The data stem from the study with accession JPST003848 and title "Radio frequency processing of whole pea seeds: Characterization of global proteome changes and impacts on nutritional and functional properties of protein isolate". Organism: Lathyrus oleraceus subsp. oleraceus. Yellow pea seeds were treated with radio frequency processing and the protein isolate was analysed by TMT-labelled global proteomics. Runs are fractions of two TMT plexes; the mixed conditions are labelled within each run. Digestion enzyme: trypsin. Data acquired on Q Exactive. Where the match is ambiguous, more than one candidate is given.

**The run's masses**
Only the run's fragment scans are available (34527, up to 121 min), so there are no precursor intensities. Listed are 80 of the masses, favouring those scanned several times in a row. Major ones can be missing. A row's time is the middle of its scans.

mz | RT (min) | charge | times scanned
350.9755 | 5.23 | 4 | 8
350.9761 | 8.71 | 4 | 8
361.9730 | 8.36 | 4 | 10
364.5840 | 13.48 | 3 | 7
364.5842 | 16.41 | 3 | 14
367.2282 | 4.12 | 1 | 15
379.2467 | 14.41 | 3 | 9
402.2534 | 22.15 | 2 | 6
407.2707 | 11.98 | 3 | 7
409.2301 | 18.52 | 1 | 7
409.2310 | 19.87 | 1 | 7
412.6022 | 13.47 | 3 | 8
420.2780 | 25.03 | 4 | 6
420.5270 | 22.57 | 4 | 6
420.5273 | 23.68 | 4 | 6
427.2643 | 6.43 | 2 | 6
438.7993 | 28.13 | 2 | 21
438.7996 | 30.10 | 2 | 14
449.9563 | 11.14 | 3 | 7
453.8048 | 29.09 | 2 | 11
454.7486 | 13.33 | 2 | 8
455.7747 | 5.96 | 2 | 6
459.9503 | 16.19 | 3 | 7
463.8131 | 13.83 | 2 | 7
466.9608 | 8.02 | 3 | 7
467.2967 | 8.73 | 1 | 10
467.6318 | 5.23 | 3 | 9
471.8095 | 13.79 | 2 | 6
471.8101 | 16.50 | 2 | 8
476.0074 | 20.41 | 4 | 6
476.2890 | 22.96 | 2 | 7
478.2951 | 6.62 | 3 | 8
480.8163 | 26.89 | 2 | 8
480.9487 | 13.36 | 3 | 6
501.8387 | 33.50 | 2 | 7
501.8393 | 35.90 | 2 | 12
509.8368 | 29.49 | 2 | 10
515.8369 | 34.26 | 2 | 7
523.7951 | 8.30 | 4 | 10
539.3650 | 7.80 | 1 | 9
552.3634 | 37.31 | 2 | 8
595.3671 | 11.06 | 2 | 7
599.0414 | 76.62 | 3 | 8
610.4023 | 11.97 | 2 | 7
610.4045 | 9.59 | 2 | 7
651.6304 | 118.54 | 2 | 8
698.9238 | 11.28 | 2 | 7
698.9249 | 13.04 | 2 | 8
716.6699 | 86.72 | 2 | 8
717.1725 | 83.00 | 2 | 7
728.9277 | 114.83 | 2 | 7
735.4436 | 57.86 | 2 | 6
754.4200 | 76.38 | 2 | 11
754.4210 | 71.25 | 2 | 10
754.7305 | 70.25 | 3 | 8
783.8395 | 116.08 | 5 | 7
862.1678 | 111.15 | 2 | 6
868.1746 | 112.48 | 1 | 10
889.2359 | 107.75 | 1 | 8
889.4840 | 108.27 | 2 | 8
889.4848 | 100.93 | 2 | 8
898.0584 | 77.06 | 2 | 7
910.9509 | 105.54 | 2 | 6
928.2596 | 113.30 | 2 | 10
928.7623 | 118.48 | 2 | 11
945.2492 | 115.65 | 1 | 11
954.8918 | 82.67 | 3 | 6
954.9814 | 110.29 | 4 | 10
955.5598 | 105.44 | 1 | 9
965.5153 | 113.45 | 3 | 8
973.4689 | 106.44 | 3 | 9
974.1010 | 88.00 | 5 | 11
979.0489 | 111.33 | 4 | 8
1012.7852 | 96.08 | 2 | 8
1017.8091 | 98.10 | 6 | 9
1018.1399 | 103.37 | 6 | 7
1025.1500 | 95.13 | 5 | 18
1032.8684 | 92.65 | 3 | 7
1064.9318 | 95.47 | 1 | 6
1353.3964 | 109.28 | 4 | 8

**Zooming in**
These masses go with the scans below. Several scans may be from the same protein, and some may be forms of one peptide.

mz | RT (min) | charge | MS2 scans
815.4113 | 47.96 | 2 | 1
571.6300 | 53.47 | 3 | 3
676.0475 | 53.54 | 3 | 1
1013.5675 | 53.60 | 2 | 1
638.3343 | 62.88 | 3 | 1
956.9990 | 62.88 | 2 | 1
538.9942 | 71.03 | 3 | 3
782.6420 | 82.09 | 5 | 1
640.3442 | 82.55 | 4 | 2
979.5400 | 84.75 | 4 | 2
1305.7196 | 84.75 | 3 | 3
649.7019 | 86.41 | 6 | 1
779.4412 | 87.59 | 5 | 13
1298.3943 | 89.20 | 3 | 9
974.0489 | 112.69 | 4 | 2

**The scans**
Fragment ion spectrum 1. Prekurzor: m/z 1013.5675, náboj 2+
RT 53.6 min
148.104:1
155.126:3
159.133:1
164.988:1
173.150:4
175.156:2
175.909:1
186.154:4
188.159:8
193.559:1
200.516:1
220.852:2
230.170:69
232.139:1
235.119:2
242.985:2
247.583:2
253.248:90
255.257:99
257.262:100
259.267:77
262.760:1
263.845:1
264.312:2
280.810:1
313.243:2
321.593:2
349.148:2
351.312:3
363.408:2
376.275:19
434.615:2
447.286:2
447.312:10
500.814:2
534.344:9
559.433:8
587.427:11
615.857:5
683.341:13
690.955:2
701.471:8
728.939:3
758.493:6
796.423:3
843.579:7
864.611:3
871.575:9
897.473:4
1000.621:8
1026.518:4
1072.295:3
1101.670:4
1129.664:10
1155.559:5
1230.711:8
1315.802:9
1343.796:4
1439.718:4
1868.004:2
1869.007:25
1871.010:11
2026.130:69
Matched peaks: cleaved tag (230.170); y1 (376.275); y2 (447.312); y3 (534.344); a1 (559.433); b1 (587.427); b7++ (615.857); y4 (683.341); b2 (701.471); b3 (758.493); y5 (796.423); a4 (843.579); b4 (871.575); y6 (897.473); b5 (1000.621); y7 (1026.518); a6 (1101.670); b6 (1129.664); y8 (1155.559); b7 (1230.711); a8 (1315.802); b8 (1343.796); y11 (1439.718); p (2026.130)
Ranked matches:
#1 [+229.1629]-K[+229.1629]NGLEETIC[+45.9877]SAK[+229.1629], 90%

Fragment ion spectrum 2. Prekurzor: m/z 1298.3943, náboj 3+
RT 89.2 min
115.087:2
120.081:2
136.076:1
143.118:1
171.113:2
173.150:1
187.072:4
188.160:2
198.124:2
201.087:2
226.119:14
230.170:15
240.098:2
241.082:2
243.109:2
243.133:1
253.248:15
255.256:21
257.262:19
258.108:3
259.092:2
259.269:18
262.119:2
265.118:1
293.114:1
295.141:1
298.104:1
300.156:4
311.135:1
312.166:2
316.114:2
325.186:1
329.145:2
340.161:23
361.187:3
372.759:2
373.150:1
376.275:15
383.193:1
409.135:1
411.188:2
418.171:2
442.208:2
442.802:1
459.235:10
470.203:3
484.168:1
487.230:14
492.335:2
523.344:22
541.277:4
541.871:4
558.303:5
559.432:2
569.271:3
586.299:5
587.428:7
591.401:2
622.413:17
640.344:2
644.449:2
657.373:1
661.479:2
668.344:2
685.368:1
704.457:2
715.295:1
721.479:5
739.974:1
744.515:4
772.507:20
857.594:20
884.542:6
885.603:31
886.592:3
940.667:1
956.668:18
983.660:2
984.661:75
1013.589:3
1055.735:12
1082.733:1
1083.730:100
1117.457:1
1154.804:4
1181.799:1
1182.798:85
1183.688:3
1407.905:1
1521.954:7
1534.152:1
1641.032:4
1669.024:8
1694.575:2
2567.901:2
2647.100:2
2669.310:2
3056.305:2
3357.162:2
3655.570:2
Matched peaks: Imm-F (120.081); Imm-Y (136.076); internal-VA-CO (143.118); internal-VA (171.113); internal-GE (187.072); internal-PQ-CO (198.124); internal-AE (201.087); internal-PQ (226.119); cleaved tag (230.170); internal-EQ-H2O (240.098); internal-EE-H2O (241.082); internal-QN (243.109); internal-LE (243.133); internal-EQ (258.108); internal-EE (259.092); internal-NF (262.119); internal-EY-CO (265.118); internal-EY (293.114); internal-GEE-H2O (298.104); internal-VAE (300.156); internal-AEQ-H2O (311.135); internal-GEE (316.114); internal-VPQ (325.186); internal-AEQ (329.145); internal-PQN (340.161); internal-NFV (361.187); y1 (376.275); internal-PQNF (487.230); y2 (523.344); a1 (559.432); internal-PQNFV (586.299); b1 (587.428); y3 (622.413); b2 (644.449); internal-PQNFVV (685.368); b9++ (704.457); y4 (721.479); a3 (744.515); b3 (772.507); y5 (884.542); a5 (956.668); b5 (984.661); y6 (1013.589); a6 (1055.735); b6 (1083.730); a7 (1154.804); b7 (1182.798); y8 (1183.688); b9 (1407.905); b10 (1521.954); a11 (1641.032); b11 (1669.024)
Ranked matches:
#1 (tmt)-K(tmt)GQLVVVPQNFVVAEQAGEEEGLEYVVFK(tmt), 99%

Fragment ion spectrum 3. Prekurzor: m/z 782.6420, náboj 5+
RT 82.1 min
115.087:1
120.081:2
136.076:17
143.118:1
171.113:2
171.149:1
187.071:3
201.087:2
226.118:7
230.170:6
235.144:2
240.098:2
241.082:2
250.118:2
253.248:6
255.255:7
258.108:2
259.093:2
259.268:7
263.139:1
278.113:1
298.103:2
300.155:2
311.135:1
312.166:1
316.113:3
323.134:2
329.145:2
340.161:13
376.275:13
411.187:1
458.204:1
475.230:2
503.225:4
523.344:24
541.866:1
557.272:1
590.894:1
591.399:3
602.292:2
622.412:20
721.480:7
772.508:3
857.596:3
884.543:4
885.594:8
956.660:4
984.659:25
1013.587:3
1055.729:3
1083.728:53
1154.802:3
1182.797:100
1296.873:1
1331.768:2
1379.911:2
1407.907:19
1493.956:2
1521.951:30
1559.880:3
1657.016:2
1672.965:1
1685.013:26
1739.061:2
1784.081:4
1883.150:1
Matched peaks: none made
Ranked matches: no reliable match

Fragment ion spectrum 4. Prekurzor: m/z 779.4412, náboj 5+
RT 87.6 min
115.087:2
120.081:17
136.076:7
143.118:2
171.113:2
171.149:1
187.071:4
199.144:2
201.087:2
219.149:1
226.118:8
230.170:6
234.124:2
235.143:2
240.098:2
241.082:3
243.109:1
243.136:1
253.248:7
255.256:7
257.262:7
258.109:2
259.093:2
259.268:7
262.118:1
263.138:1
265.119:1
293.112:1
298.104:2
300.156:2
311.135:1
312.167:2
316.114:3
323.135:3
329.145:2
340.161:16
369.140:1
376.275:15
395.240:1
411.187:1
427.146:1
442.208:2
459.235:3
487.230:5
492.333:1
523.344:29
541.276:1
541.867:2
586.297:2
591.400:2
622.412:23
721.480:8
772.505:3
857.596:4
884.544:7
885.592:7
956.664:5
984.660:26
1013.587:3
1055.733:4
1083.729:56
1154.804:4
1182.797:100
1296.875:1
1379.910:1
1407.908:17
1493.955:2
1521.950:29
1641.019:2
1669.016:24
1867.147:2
Same neutral mass as scan 2, at another charge, but 2 min earlier. Shared peaks include that scan's b10, b11, y1, y2, y3, y4, y5 and y6.
Matched peaks: Imm-F (120.081); Imm-Y (136.076); internal-VA-CO (143.118); internal-VA (171.113); internal-VV-CO (171.149); internal-GE (187.071); internal-VV (199.144); internal-AE (201.087); internal-PQ (226.118); cleaved tag (230.170); internal-NF-CO (234.124); internal-YV-CO (235.143); internal-EQ-H2O (240.098); internal-EE-H2O (241.082); internal-QN (243.109); internal-LE (243.136); internal-EQ (258.109); internal-EE (259.093); internal-NF (262.118); internal-YV (263.138); internal-EY-CO (265.119); internal-EY (293.112); internal-GEE-H2O (298.104); internal-VAE (300.156); internal-AEQ-H2O (311.135); internal-GEE (316.114); internal-AEQ (329.145); internal-PQN (340.161); y1 (376.275); internal-PQNF (487.230); y2 (523.344); internal-PQNFV (586.297); y3 (622.412); y4 (721.480); b3 (772.505); a4 (857.596); y5 (884.544); b4 (885.592); a5 (956.664); b5 (984.660); y6 (1013.587); a6 (1055.733); b6 (1083.729); a7 (1154.804); b7 (1182.797); a9 (1379.910); b9 (1407.908); a10 (1493.955); b10 (1521.950); a11 (1641.019); b11 (1669.016); b13 (1867.147)
Ranked matches:
#1 (tmt)-K(tmt)GQLVVVPQNFVVAEQAGEEEGLEYVVFK(tmt), 99%

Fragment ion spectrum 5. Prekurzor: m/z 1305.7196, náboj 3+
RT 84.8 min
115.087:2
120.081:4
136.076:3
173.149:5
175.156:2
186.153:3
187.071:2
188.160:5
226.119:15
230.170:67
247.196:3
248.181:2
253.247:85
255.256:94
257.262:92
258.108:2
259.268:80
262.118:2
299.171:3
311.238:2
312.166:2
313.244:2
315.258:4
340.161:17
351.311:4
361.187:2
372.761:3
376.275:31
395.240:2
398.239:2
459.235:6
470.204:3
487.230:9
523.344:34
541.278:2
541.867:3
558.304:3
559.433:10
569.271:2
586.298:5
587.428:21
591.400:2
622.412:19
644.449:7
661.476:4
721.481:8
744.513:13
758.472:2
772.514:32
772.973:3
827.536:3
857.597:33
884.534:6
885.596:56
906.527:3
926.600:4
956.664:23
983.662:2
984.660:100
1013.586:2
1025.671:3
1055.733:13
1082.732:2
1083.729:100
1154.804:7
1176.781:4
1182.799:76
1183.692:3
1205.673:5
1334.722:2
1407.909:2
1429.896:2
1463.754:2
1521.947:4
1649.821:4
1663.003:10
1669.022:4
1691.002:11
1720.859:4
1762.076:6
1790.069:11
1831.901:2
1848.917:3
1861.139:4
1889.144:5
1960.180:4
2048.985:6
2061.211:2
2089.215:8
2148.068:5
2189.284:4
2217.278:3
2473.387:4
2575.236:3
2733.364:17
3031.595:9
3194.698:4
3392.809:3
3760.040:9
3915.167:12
Against scan 4, the neutral mass is about 21.97 Da heavier. Shared peaks include that scan's b7, b9, b10, b11, y1, y2, y3 and y4.
Matched peaks: Imm-F (120.081); Imm-Y (136.076); internal-GE (187.071); internal-PQ (226.119); cleaved tag (230.170); internal-EQ (258.108); internal-NF (262.118); internal-GQL (299.171); internal-PQN (340.161); internal-NFV (361.187); y1 (376.275); internal-GQLV (398.239); internal-PQNF (487.230); y2 (523.344); a1 (559.433); internal-PQNFV (586.298); b1 (587.428); y3 (622.412); b2 (644.449); y4 (721.481); a3 (744.513); b3 (772.514); a4 (857.597); b4 (885.596); a5 (956.664); b5 (984.660); a6 (1055.733); b6 (1083.729); a7 (1154.804); b7 (1182.799); y8 (1205.673); y9 (1334.722); b9 (1407.909); y10 (1463.754); b10 (1521.947); y12 (1649.821); b11 (1669.022); y13 (1720.859); y14-NH3 (1831.901); y14 (1848.917); y16 (2048.985); y17 (2148.068); y22 (2733.364); b24 (3031.595); b25 (3194.698); b27 (3392.809); p (3915.167)
Ranked matches:
#1 (tmt)-K(tmt)GQLVVVPQNFVVAEQAGEEEGLEYVVFK(tmt) with a sodium ion in place of a proton (+21.982 Da); the site is not settled, 90%

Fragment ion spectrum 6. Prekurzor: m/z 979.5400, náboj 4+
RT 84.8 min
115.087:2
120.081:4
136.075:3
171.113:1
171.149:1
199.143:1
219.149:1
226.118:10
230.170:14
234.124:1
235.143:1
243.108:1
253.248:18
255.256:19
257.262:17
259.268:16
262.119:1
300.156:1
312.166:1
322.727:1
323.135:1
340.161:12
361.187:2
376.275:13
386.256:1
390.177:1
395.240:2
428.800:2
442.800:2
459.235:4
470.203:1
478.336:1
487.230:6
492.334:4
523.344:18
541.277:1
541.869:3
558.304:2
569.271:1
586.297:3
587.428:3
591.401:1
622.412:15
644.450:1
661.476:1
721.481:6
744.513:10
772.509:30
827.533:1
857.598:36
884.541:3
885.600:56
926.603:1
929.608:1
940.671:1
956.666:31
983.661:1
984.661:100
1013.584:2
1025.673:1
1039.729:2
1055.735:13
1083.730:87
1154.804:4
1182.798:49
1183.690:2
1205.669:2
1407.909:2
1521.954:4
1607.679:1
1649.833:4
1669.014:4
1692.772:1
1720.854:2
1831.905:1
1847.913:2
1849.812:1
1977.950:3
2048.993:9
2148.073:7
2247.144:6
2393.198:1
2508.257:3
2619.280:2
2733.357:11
The same neutral mass as scan 5, at another charge and at about the same time. A modification may sit on another residue here, which would move the fragments between the two sites. Shared peaks include that scan's y2, y3, y4, y12, y13, y16, y17 and y22.
Matched peaks: Imm-F (120.081); Imm-Y (136.075); internal-VA (171.113); internal-VV-CO (171.149); internal-VV (199.143); internal-PQ (226.118); cleaved tag (230.170); internal-NF-CO (234.124); internal-QN (243.108); internal-NF (262.119); internal-VAE (300.156); b2++ (322.727); internal-PQN (340.161); internal-NFV (361.187); y1 (376.275); internal-QNF (390.177); internal-PQNF (487.230); y2 (523.344); internal-PQNFV (586.297); b1 (587.428); y3 (622.412); b2 (644.450); y4 (721.481); a3 (744.513); b3 (772.509); a4 (857.598); y5 (884.541); b4 (885.600); a5 (956.666); b5 (984.661); y6 (1013.584); a6 (1055.735); b6 (1083.730); a7 (1154.804); b7 (1182.798); y8 (1183.690); b9 (1407.909); b10 (1521.954); y12 (1649.833); b11 (1669.014); y13 (1720.854); y14-NH3 (1831.905); y15 (1977.950); y16 (2048.993); y17 (2148.073); y18 (2247.144); y20 (2508.257); y21-NH3 (2619.280); y22 (2733.357)
Ranked matches:
#1 (tmt)-K(tmt)GQLVVVPQNFVVAEQAGEEEGLEYVVFK(tmt) + a sodium ion in place of a proton (+21.982 Da) (site open), 90%

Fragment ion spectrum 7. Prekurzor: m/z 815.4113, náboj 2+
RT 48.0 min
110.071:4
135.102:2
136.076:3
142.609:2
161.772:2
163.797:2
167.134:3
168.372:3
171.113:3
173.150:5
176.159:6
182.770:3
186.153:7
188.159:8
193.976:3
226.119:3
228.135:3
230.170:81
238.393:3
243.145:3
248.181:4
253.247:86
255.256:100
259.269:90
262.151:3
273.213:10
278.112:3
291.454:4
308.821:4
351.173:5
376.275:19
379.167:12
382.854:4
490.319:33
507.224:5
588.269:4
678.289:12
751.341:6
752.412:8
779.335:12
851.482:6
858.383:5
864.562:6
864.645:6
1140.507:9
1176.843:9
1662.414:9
Matched peaks: cleaved tag (230.170); a1 (351.173); y1 (376.275); b1 (379.167); y2 (490.319); b2 (507.224); b4 (678.289); a5 (751.341); y4 (752.412); b5 (779.335); y5 (851.482); b8 (1140.507)
Ranked matches:
#1 [+229.1629]-C[+45.9877]QGNTVFDNK[+229.1629], 90%

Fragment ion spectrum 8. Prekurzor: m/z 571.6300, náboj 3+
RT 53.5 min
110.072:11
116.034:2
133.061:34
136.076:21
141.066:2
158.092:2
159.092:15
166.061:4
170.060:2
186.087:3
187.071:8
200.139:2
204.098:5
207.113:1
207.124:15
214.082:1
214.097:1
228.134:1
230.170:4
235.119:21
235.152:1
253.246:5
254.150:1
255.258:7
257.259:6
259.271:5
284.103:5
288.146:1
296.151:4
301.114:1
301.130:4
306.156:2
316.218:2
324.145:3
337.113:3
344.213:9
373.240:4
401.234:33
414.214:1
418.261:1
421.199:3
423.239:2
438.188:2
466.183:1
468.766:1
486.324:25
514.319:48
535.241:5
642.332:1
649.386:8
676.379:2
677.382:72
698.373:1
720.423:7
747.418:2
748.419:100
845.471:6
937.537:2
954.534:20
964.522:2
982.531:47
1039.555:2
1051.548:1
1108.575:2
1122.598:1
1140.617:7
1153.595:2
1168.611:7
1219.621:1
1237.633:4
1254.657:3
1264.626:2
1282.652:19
Matched peaks: Imm-H (110.072); y1-NH3 (116.034); y1 (133.061); Imm-Y (136.076); Imm-W (159.092); y2-H2O (186.087); y2-NH3 (187.071); internal-NI-CO (200.139); y2 (204.098); internal-PH-CO (207.124); internal-NI (228.134); cleaved tag (230.170); internal-PH (235.119); internal-HW-CO (296.151); y3-NH3 (301.114); internal-WN (301.130); internal-APH (306.156); a1 (316.218); internal-HW (324.145); b1 (344.213); a2 (373.240); b2 (401.234); internal-WNI (414.214); internal-PHW (421.199); internal-HWN (438.188); a3 (486.324); b3 (514.319); internal-PHWN (535.241); a4 (649.386); b4 (677.382); b10++ (698.373); a5 (720.423); b5 (748.419); b6 (845.471); a7 (954.534); b7-H2O (964.522); b7 (982.531); a8 (1140.617); b8 (1168.611); a9 (1254.657); b9 (1282.652)
Ranked matches:
#1 (tmt)-NGIYAPHWNINAN, 99%

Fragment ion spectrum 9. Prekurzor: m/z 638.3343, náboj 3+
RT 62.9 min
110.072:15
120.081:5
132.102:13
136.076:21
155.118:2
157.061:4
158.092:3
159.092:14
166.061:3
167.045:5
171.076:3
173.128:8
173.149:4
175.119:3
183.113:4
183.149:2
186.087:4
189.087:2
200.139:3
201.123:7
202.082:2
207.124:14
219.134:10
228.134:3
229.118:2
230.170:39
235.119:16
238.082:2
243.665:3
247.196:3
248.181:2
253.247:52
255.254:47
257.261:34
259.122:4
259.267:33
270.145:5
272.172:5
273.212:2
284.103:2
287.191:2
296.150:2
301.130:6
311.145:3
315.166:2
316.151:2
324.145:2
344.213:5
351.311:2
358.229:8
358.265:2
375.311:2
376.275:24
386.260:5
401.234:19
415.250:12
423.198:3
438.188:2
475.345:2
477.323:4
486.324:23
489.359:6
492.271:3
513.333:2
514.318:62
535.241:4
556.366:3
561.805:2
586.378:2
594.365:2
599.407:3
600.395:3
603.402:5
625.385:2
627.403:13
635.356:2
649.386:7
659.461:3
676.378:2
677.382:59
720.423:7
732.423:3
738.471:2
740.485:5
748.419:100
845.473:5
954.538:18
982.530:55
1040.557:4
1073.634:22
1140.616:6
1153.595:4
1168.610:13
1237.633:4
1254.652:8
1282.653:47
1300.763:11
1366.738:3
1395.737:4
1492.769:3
Compared with scan 8, the neutral mass is about 200.11 Da heavier. Recurring here: scan 8's b2, b3, b4, b5, b6, b7, b8 and b9.
Matched peaks: Imm-H (110.072); y1 (132.102); Imm-Y (136.076); internal-NA-CO (158.092); Imm-W (159.092); internal-NA (186.087); internal-NI-CO (200.139); y2-H2O (201.123); internal-NS (202.082); internal-PH-CO (207.124); y2 (219.134); internal-NI (228.134); cleaved tag (230.170); internal-PH (235.119); internal-HW-CO (296.150); internal-WN (301.130); y3-H2O (315.166); y3-NH3 (316.151); internal-HW (324.145); b1 (344.213); b2 (401.234); internal-HWN (438.188); a3 (486.324); b3 (514.318); internal-PHWN (535.241); a4 (649.386); b4 (677.382); a5 (720.423); b5 (748.419); b6 (845.473); a7 (954.538); b7 (982.530); a8 (1140.616); b8 (1168.610); a9 (1254.652); b9 (1282.653); b10 (1395.737)
Ranked matches:
#1 (tmt)-NGIYAPHWNINANSL, 99%

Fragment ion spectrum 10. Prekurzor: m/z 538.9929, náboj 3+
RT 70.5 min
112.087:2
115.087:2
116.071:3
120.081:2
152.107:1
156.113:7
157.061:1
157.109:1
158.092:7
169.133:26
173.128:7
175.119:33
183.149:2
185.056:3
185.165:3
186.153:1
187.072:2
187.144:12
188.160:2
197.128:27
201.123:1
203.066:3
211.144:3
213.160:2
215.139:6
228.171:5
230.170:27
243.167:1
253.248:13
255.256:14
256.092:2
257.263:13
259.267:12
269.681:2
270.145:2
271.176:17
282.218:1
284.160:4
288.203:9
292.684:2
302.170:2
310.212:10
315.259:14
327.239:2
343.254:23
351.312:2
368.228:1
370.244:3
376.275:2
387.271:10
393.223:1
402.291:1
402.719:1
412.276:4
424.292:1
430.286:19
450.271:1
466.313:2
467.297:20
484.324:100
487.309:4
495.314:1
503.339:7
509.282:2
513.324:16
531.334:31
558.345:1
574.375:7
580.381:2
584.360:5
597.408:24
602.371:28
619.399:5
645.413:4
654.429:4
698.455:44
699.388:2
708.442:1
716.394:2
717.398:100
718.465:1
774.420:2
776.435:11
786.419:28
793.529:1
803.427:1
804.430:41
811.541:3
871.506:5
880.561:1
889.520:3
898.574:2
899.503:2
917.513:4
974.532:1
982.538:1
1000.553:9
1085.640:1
Matched peaks: Imm-R-NH3 (112.087); y1-H2O (157.109); y1-NH3 (158.092); internal-PV-CO (169.133); internal-SL-CO (173.128); y1 (175.119); internal-LP-CO (183.149); internal-N(deam)S-H2O (185.056); internal-VL-CO (185.165); internal-AN(deam) (187.072); internal-LT-CO (187.144); internal-PV (197.128); internal-SL (201.123); internal-N(deam)S (203.066); internal-LP (211.144); internal-VL (213.160); internal-LT (215.139); cleaved tag (230.170); y2-NH3 (271.176); internal-SLT-H2O (284.160); y2 (288.203); internal-SLT (302.170); internal-LPV (310.212); a1 (315.259); b1 (343.254); y3-NH3 (370.244); y3 (387.271); a2 (402.291); b2-H2O (412.276); b2 (430.286); y4-H2O (466.313); y4-NH3 (467.297); y4 (484.324); a3 (503.339); b3-H2O (513.324); b3 (531.334); a4 (574.375); y5-NH3 (580.381); b4-H2O (584.360); y5 (597.408); b4 (602.371); y6 (698.455); b5-H2O (699.388); b5 (717.398); a6 (776.435); b6-H2O (786.419); y7-H2O (793.529); b6 (804.430); y7 (811.541); y8-H2O (880.561); a7 (889.520); y8 (898.574); b7-H2O (899.503); b7 (917.513); b8-H2O (1000.553)
Ranked matches:
#1 (tmt)-ISTAN(deam)SLTLPVLR, 99%

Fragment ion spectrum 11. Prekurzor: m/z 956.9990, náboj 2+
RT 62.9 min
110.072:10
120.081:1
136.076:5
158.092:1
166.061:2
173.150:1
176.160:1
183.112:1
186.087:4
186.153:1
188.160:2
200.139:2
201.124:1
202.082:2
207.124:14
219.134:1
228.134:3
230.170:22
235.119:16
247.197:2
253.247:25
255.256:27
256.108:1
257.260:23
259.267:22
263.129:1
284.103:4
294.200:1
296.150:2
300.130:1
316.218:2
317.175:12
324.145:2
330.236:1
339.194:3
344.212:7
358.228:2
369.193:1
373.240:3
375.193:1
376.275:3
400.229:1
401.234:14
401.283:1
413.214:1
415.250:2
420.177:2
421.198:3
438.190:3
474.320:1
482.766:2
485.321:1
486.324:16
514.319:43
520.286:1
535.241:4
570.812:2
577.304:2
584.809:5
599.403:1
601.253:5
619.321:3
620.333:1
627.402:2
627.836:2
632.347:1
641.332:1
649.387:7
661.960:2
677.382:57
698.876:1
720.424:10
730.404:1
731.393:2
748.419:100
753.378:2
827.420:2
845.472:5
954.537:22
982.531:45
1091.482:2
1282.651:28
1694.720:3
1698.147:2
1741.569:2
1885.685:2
The same neutral mass as scan 9, at another charge and at about the same time. Shared peaks include that scan's b2, b3, b4, b5, b6, b7, b9 and y2.
Matched peaks: Imm-H (110.072); Imm-Y (136.076); internal-NA-CO (158.092); internal-NA (186.087); internal-NI-CO (200.139); y2-H2O (201.124); internal-NS (202.082); internal-PH-CO (207.124); y2 (219.134); internal-NI (228.134); cleaved tag (230.170); internal-PH (235.119); internal-HW-CO (296.150); internal-NAN (300.130); a1 (316.218); internal-HW (324.145); b1 (344.212); a2 (373.240); b2 (401.234); internal-NINA (413.214); internal-PHW (421.198); internal-HWN (438.190); b7-H2O++ (482.766); a3 (486.324); b3 (514.319); internal-PHWN (535.241); b8++ (584.809); a4 (649.387); b4 (677.382); a5 (720.424); b5-H2O (730.404); b5-NH3 (731.393); b5 (748.419); b6 (845.472); a7 (954.537); b7 (982.531); b9 (1282.651)
Ranked matches:
#1 (tmt)-NGIYAPHWNINANSL, 99%

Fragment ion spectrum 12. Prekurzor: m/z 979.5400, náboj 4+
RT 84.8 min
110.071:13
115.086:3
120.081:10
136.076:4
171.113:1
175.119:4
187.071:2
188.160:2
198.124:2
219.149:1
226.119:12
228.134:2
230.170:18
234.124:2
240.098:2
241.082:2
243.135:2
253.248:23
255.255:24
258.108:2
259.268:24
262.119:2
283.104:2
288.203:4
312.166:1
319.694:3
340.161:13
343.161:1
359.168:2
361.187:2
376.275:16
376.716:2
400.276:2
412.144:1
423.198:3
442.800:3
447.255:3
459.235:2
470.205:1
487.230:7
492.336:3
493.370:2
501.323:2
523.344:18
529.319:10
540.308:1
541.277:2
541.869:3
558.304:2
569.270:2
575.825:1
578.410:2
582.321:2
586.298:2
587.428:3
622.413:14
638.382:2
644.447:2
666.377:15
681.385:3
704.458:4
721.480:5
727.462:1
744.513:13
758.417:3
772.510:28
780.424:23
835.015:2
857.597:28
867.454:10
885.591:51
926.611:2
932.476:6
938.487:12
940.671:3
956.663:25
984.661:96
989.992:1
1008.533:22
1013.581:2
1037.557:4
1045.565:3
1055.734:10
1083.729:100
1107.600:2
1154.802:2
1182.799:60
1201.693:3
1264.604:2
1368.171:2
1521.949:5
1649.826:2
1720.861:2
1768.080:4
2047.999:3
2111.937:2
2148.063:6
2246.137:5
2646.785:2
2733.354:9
Same precursor as scan 6 and at about the same time. A modification may sit on another residue here, which would move the fragments between the two sites. Recurring here: scan 6's y2, y3, y4, y6, y12, y13, y17 and y22.
Matched peaks: Imm-F (120.081); Imm-Y (136.076); internal-VA (171.113); internal-EG (187.071); internal-PQ-CO (198.124); internal-PQ (226.119); cleaved tag (230.170); internal-NF-CO (234.124); internal-EQ-H2O (240.098); internal-LE (243.135); internal-EQ (258.108); internal-NF (262.119); internal-PQN (340.161); internal-NFV (361.187); y1 (376.275); internal-PQNF (487.230); y2 (523.344); internal-PQNFV (586.298); b1 (587.428); y3 (622.413); b2 (644.447); b9++ (704.458); y4 (721.480); a3 (744.513); b3 (772.510); b11++ (835.015); a4 (857.597); b4 (885.591); a5 (956.663); b5 (984.661); y6 (1013.581); a6 (1055.734); b6 (1083.729); a7 (1154.802); b7 (1182.799); b10 (1521.949); y12 (1649.826); y13 (1720.861); b12 (1768.080); y17 (2148.063); y22 (2733.354)
Ranked matches:
#1 (tmt)-K(tmt)GQLVVVPQNFVVAEQAGEEEGLEYVVFK(tmt), carrying a sodium ion in place of a proton (+21.982 Da) at an undetermined site, 90%

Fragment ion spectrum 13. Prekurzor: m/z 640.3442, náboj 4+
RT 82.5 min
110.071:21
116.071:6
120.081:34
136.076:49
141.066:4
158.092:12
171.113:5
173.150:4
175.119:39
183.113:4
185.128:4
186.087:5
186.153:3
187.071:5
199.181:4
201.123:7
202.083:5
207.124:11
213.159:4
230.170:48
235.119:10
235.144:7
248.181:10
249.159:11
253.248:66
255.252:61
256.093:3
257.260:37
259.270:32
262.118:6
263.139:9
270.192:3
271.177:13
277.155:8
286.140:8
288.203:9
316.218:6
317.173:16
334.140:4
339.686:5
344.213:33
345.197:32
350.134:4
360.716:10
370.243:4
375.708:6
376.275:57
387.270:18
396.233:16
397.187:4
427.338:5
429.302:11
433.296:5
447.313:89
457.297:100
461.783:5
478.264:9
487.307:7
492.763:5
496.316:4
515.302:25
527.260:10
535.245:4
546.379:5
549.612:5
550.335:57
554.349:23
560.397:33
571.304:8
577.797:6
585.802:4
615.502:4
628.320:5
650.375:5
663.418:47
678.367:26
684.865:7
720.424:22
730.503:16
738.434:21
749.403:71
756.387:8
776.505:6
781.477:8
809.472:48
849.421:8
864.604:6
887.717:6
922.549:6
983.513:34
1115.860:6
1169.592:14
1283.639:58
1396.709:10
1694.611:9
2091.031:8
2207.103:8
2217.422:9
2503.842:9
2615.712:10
Matched peaks: Imm-H (110.071); Imm-Y (136.076); y1-NH3 (158.092); y1 (175.119); cleaved tag (230.170); y2-H2O (270.192); y2-NH3 (271.177); y2 (288.203); b1 (345.197); y3-NH3 (370.243); y3 (387.270); a3 (487.307); b3 (515.302); y4 (550.335); a4 (650.375); y5 (663.418); b4 (678.367); b5 (749.403); y6 (776.505); b7 (983.513); b8 (1169.592); b9 (1283.639); b10 (1396.709)
Ranked matches:
#1 (tmt)-N(deam)GIYAPHWNINANSLLYVIR, 85%

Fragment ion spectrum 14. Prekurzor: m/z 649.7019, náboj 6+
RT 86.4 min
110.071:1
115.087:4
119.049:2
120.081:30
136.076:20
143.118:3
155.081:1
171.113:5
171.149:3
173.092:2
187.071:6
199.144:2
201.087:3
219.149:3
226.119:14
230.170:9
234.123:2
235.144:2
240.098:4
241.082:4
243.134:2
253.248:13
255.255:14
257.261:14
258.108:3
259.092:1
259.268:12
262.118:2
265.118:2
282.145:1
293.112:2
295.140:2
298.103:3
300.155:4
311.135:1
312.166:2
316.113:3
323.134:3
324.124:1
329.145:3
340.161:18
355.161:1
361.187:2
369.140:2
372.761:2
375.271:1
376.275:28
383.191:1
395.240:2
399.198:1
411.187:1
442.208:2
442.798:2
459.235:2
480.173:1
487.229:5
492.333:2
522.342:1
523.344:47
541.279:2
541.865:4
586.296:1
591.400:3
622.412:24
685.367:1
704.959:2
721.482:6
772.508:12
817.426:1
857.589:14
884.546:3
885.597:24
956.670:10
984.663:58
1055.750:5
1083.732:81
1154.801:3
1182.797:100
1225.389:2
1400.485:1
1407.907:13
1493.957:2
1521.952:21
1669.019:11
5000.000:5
Same neutral mass as scan 4, at another charge. Shared peaks include scan 4's b9, b10, b11, y1, y2, y3, y4 and y5.
Matched peaks: Imm-F (120.081); Imm-Y (136.076); internal-VA-CO (143.118); internal-VA (171.113); internal-VV-CO (171.149); internal-AE-CO (173.092); internal-GE (187.071); internal-VV (199.144); internal-AE (201.087); internal-PQ (226.119); cleaved tag (230.170); internal-NF-CO (234.123); internal-EQ-H2O (240.098); internal-EE-H2O (241.082); internal-LE (243.134); internal-EQ (258.108); internal-EE (259.092); internal-NF (262.118); internal-EY-CO (265.118); internal-VAE-H2O (282.145); internal-EY (293.112); internal-GEE-H2O (298.103); internal-VAE (300.155); internal-AEQ-H2O (311.135); internal-GEE (316.113); internal-AEQ (329.145); internal-PQN (340.161); internal-NFV (361.187); y1 (376.275); internal-PQNF (487.229); y2 (523.344); internal-PQNFV (586.296); y3 (622.412); internal-PQNFVV (685.367); y4 (721.482); b3 (772.508); y5 (884.546); b4 (885.597); a5 (956.670); b5 (984.663); b6 (1083.732); a7 (1154.801); b7 (1182.797); b9 (1407.907); a10 (1493.957); b10 (1521.952); b11 (1669.019)
Ranked matches:
#1 (tmt)-K(tmt)GQLVVVPQNFVVAEQAGEEEGLEYVVFK(tmt), 90%

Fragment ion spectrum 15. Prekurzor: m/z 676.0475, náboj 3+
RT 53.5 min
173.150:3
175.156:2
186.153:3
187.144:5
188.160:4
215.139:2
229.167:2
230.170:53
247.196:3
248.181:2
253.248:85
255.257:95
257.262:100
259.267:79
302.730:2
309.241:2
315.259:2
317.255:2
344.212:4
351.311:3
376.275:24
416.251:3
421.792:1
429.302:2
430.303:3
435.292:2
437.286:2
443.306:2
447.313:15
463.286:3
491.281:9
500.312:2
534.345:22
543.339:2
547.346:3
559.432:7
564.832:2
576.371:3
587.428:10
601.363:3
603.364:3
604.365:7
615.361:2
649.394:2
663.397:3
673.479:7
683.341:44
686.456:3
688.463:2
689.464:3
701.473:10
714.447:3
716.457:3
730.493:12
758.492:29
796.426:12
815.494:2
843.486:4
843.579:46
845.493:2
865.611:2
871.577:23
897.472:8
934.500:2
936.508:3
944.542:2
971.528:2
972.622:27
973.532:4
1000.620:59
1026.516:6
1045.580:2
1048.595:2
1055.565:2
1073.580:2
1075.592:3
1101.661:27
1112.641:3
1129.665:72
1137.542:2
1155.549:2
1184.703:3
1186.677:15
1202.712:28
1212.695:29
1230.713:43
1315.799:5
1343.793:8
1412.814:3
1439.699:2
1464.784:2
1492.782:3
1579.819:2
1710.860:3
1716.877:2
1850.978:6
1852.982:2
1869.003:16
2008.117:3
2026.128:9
The same neutral mass as scan 1, at another charge and at about the same time. Shared peaks include scan 1's y2, y3, y4, y5, y6, y7, y8 and y11.
Matched peaks: cleaved tag (230.170); y1 (376.275); y2-H2O (429.302); y2 (447.313); y3 (534.345); a1 (559.432); b1 (587.428); b8-H2O++ (663.397); a2 (673.479); y4 (683.341); b2 (701.473); a3 (730.493); b3 (758.492); y5 (796.426); a4 (843.579); b4 (871.577); y6 (897.472); a5 (972.622); b5 (1000.620); y7 (1026.516); a6 (1101.661); b6-NH3 (1112.641); b6 (1129.665); y8-H2O (1137.542); y8 (1155.549); a7 (1202.712); b7-H2O (1212.695); b7 (1230.713); a8 (1315.799); b8 (1343.793); y11 (1439.699); b9 (1492.782); b10 (1579.819); p (2026.128)
Ranked matches:
#1 [+229.1629]-K[+229.1629]NGLEETIC[+45.9877]SAK[+229.1629], 90%

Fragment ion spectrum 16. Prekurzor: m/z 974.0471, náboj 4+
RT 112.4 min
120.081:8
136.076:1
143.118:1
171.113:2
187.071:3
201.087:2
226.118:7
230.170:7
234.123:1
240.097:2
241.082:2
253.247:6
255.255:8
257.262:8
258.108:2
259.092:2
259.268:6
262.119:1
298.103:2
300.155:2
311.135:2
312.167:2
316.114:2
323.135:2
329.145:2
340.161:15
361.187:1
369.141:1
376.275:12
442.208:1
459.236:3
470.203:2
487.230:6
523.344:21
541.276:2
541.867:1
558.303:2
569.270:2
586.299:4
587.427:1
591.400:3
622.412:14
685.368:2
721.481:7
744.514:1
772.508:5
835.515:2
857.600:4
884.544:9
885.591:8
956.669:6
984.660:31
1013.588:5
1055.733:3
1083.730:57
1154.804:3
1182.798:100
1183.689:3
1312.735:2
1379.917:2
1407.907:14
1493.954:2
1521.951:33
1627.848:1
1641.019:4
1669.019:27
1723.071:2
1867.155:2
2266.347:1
Same neutral mass as scan 2, at another charge, but 23 min later. The peaks in common include scan 2's b11, y1, y2, y3, y4, y5, y6 and y8.
Matched peaks: Imm-F (120.081); Imm-Y (136.076); internal-VA-CO (143.118); internal-VA (171.113); internal-GE (187.071); internal-AE (201.087); internal-PQ (226.118); cleaved tag (230.170); internal-NF-CO (234.123); internal-EQ-H2O (240.097); internal-EE-H2O (241.082); internal-EQ (258.108); internal-EE (259.092); internal-NF (262.119); internal-GEE-H2O (298.103); internal-VAE (300.155); internal-AEQ-H2O (311.135); internal-GEE (316.114); internal-AEQ (329.145); internal-PQN (340.161); internal-NFV (361.187); y1 (376.275); internal-PQNF (487.230); y2 (523.344); internal-PQNFV (586.299); b1 (587.427); y3 (622.412); internal-PQNFVV (685.368); y4 (721.481); a3 (744.514); b3 (772.508); a4 (857.600); y5 (884.544); b4 (885.591); a5 (956.669); b5 (984.660); y6 (1013.588); a6 (1055.733); b6 (1083.730); a7 (1154.804); b7 (1182.798); y8 (1183.689); y9 (1312.735); a9 (1379.917); b9 (1407.907); a10 (1493.954); b10 (1521.951); y12 (1627.848); a11 (1641.019); b11 (1669.019); b13 (1867.155); b17 (2266.347)
Ranked matches:
#1 (tmt)-K(tmt)GQLVVVPQNFVVAEQAGEEEGLEYVVFK(tmt), 99%

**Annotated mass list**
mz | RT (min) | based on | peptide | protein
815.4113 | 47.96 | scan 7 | [+229.1629]-C[+45.9877]QGNTVFDNK[+229.1629] | LEGJ
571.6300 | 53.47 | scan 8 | (tmt)-NGIYAPHWNINAN | LEGJ (or a close relative)
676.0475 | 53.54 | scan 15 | [+229.1629]-K[+229.1629]NGLEETIC[+45.9877]SAK[+229.1629] | LEGJ (or a close relative)
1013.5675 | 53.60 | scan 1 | [+229.1629]-K[+229.1629]NGLEETIC[+45.9877]SAK[+229.1629] | LEGJ (or a close relative)
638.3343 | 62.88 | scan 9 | (tmt)-NGIYAPHWNINANSL | LEGJ (or a close relative)
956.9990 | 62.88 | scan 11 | (tmt)-NGIYAPHWNINANSL | LEGJ (or a close relative)
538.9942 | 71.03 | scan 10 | (tmt)-ISTAN(deam)SLTLPVLR | LEGJ
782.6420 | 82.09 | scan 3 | no label | -
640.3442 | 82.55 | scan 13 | (tmt)-N(deam)GIYAPHWNINANSLLYVIR | LEGJ (or a close relative)
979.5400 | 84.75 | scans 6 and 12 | (tmt)-K(tmt)GQLVVVPQNFVVAEQAGEEEGLEYVVFK(tmt) with a sodium ion in place of a proton (+21.982 Da) (unlocalised) | LEGJ (or a close relative)
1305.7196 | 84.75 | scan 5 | (tmt)-K(tmt)GQLVVVPQNFVVAEQAGEEEGLEYVVFK(tmt) with a sodium ion in place of a proton (+21.982 Da); the site is not settled | LEGJ (or a close relative)
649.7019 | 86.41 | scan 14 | (tmt)-K(tmt)GQLVVVPQNFVVAEQAGEEEGLEYVVFK(tmt) | LEGJ (or a close relative)
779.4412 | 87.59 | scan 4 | (tmt)-K(tmt)GQLVVVPQNFVVAEQAGEEEGLEYVVFK(tmt) | LEGJ (or a close relative)
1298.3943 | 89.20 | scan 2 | (tmt)-K(tmt)GQLVVVPQNFVVAEQAGEEEGLEYVVFK(tmt) | LEGJ (or a close relative)
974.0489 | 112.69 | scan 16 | (tmt)-K(tmt)GQLVVVPQNFVVAEQAGEEEGLEYVVFK(tmt) | LEGJ (or a close relative)

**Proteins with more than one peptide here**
- Scans 1, 2, 4, 5, 6, 7, 8, 9, 10, 11, 12, 13, 14, 15 and 16: 7 peptides of Legumin J (LEGJ, P05692). These scans cover residues 321-332, 353-365, 379-398, 408-417 and 420-448 of its 503 residues. 5 of the peptides could also come from a close relative.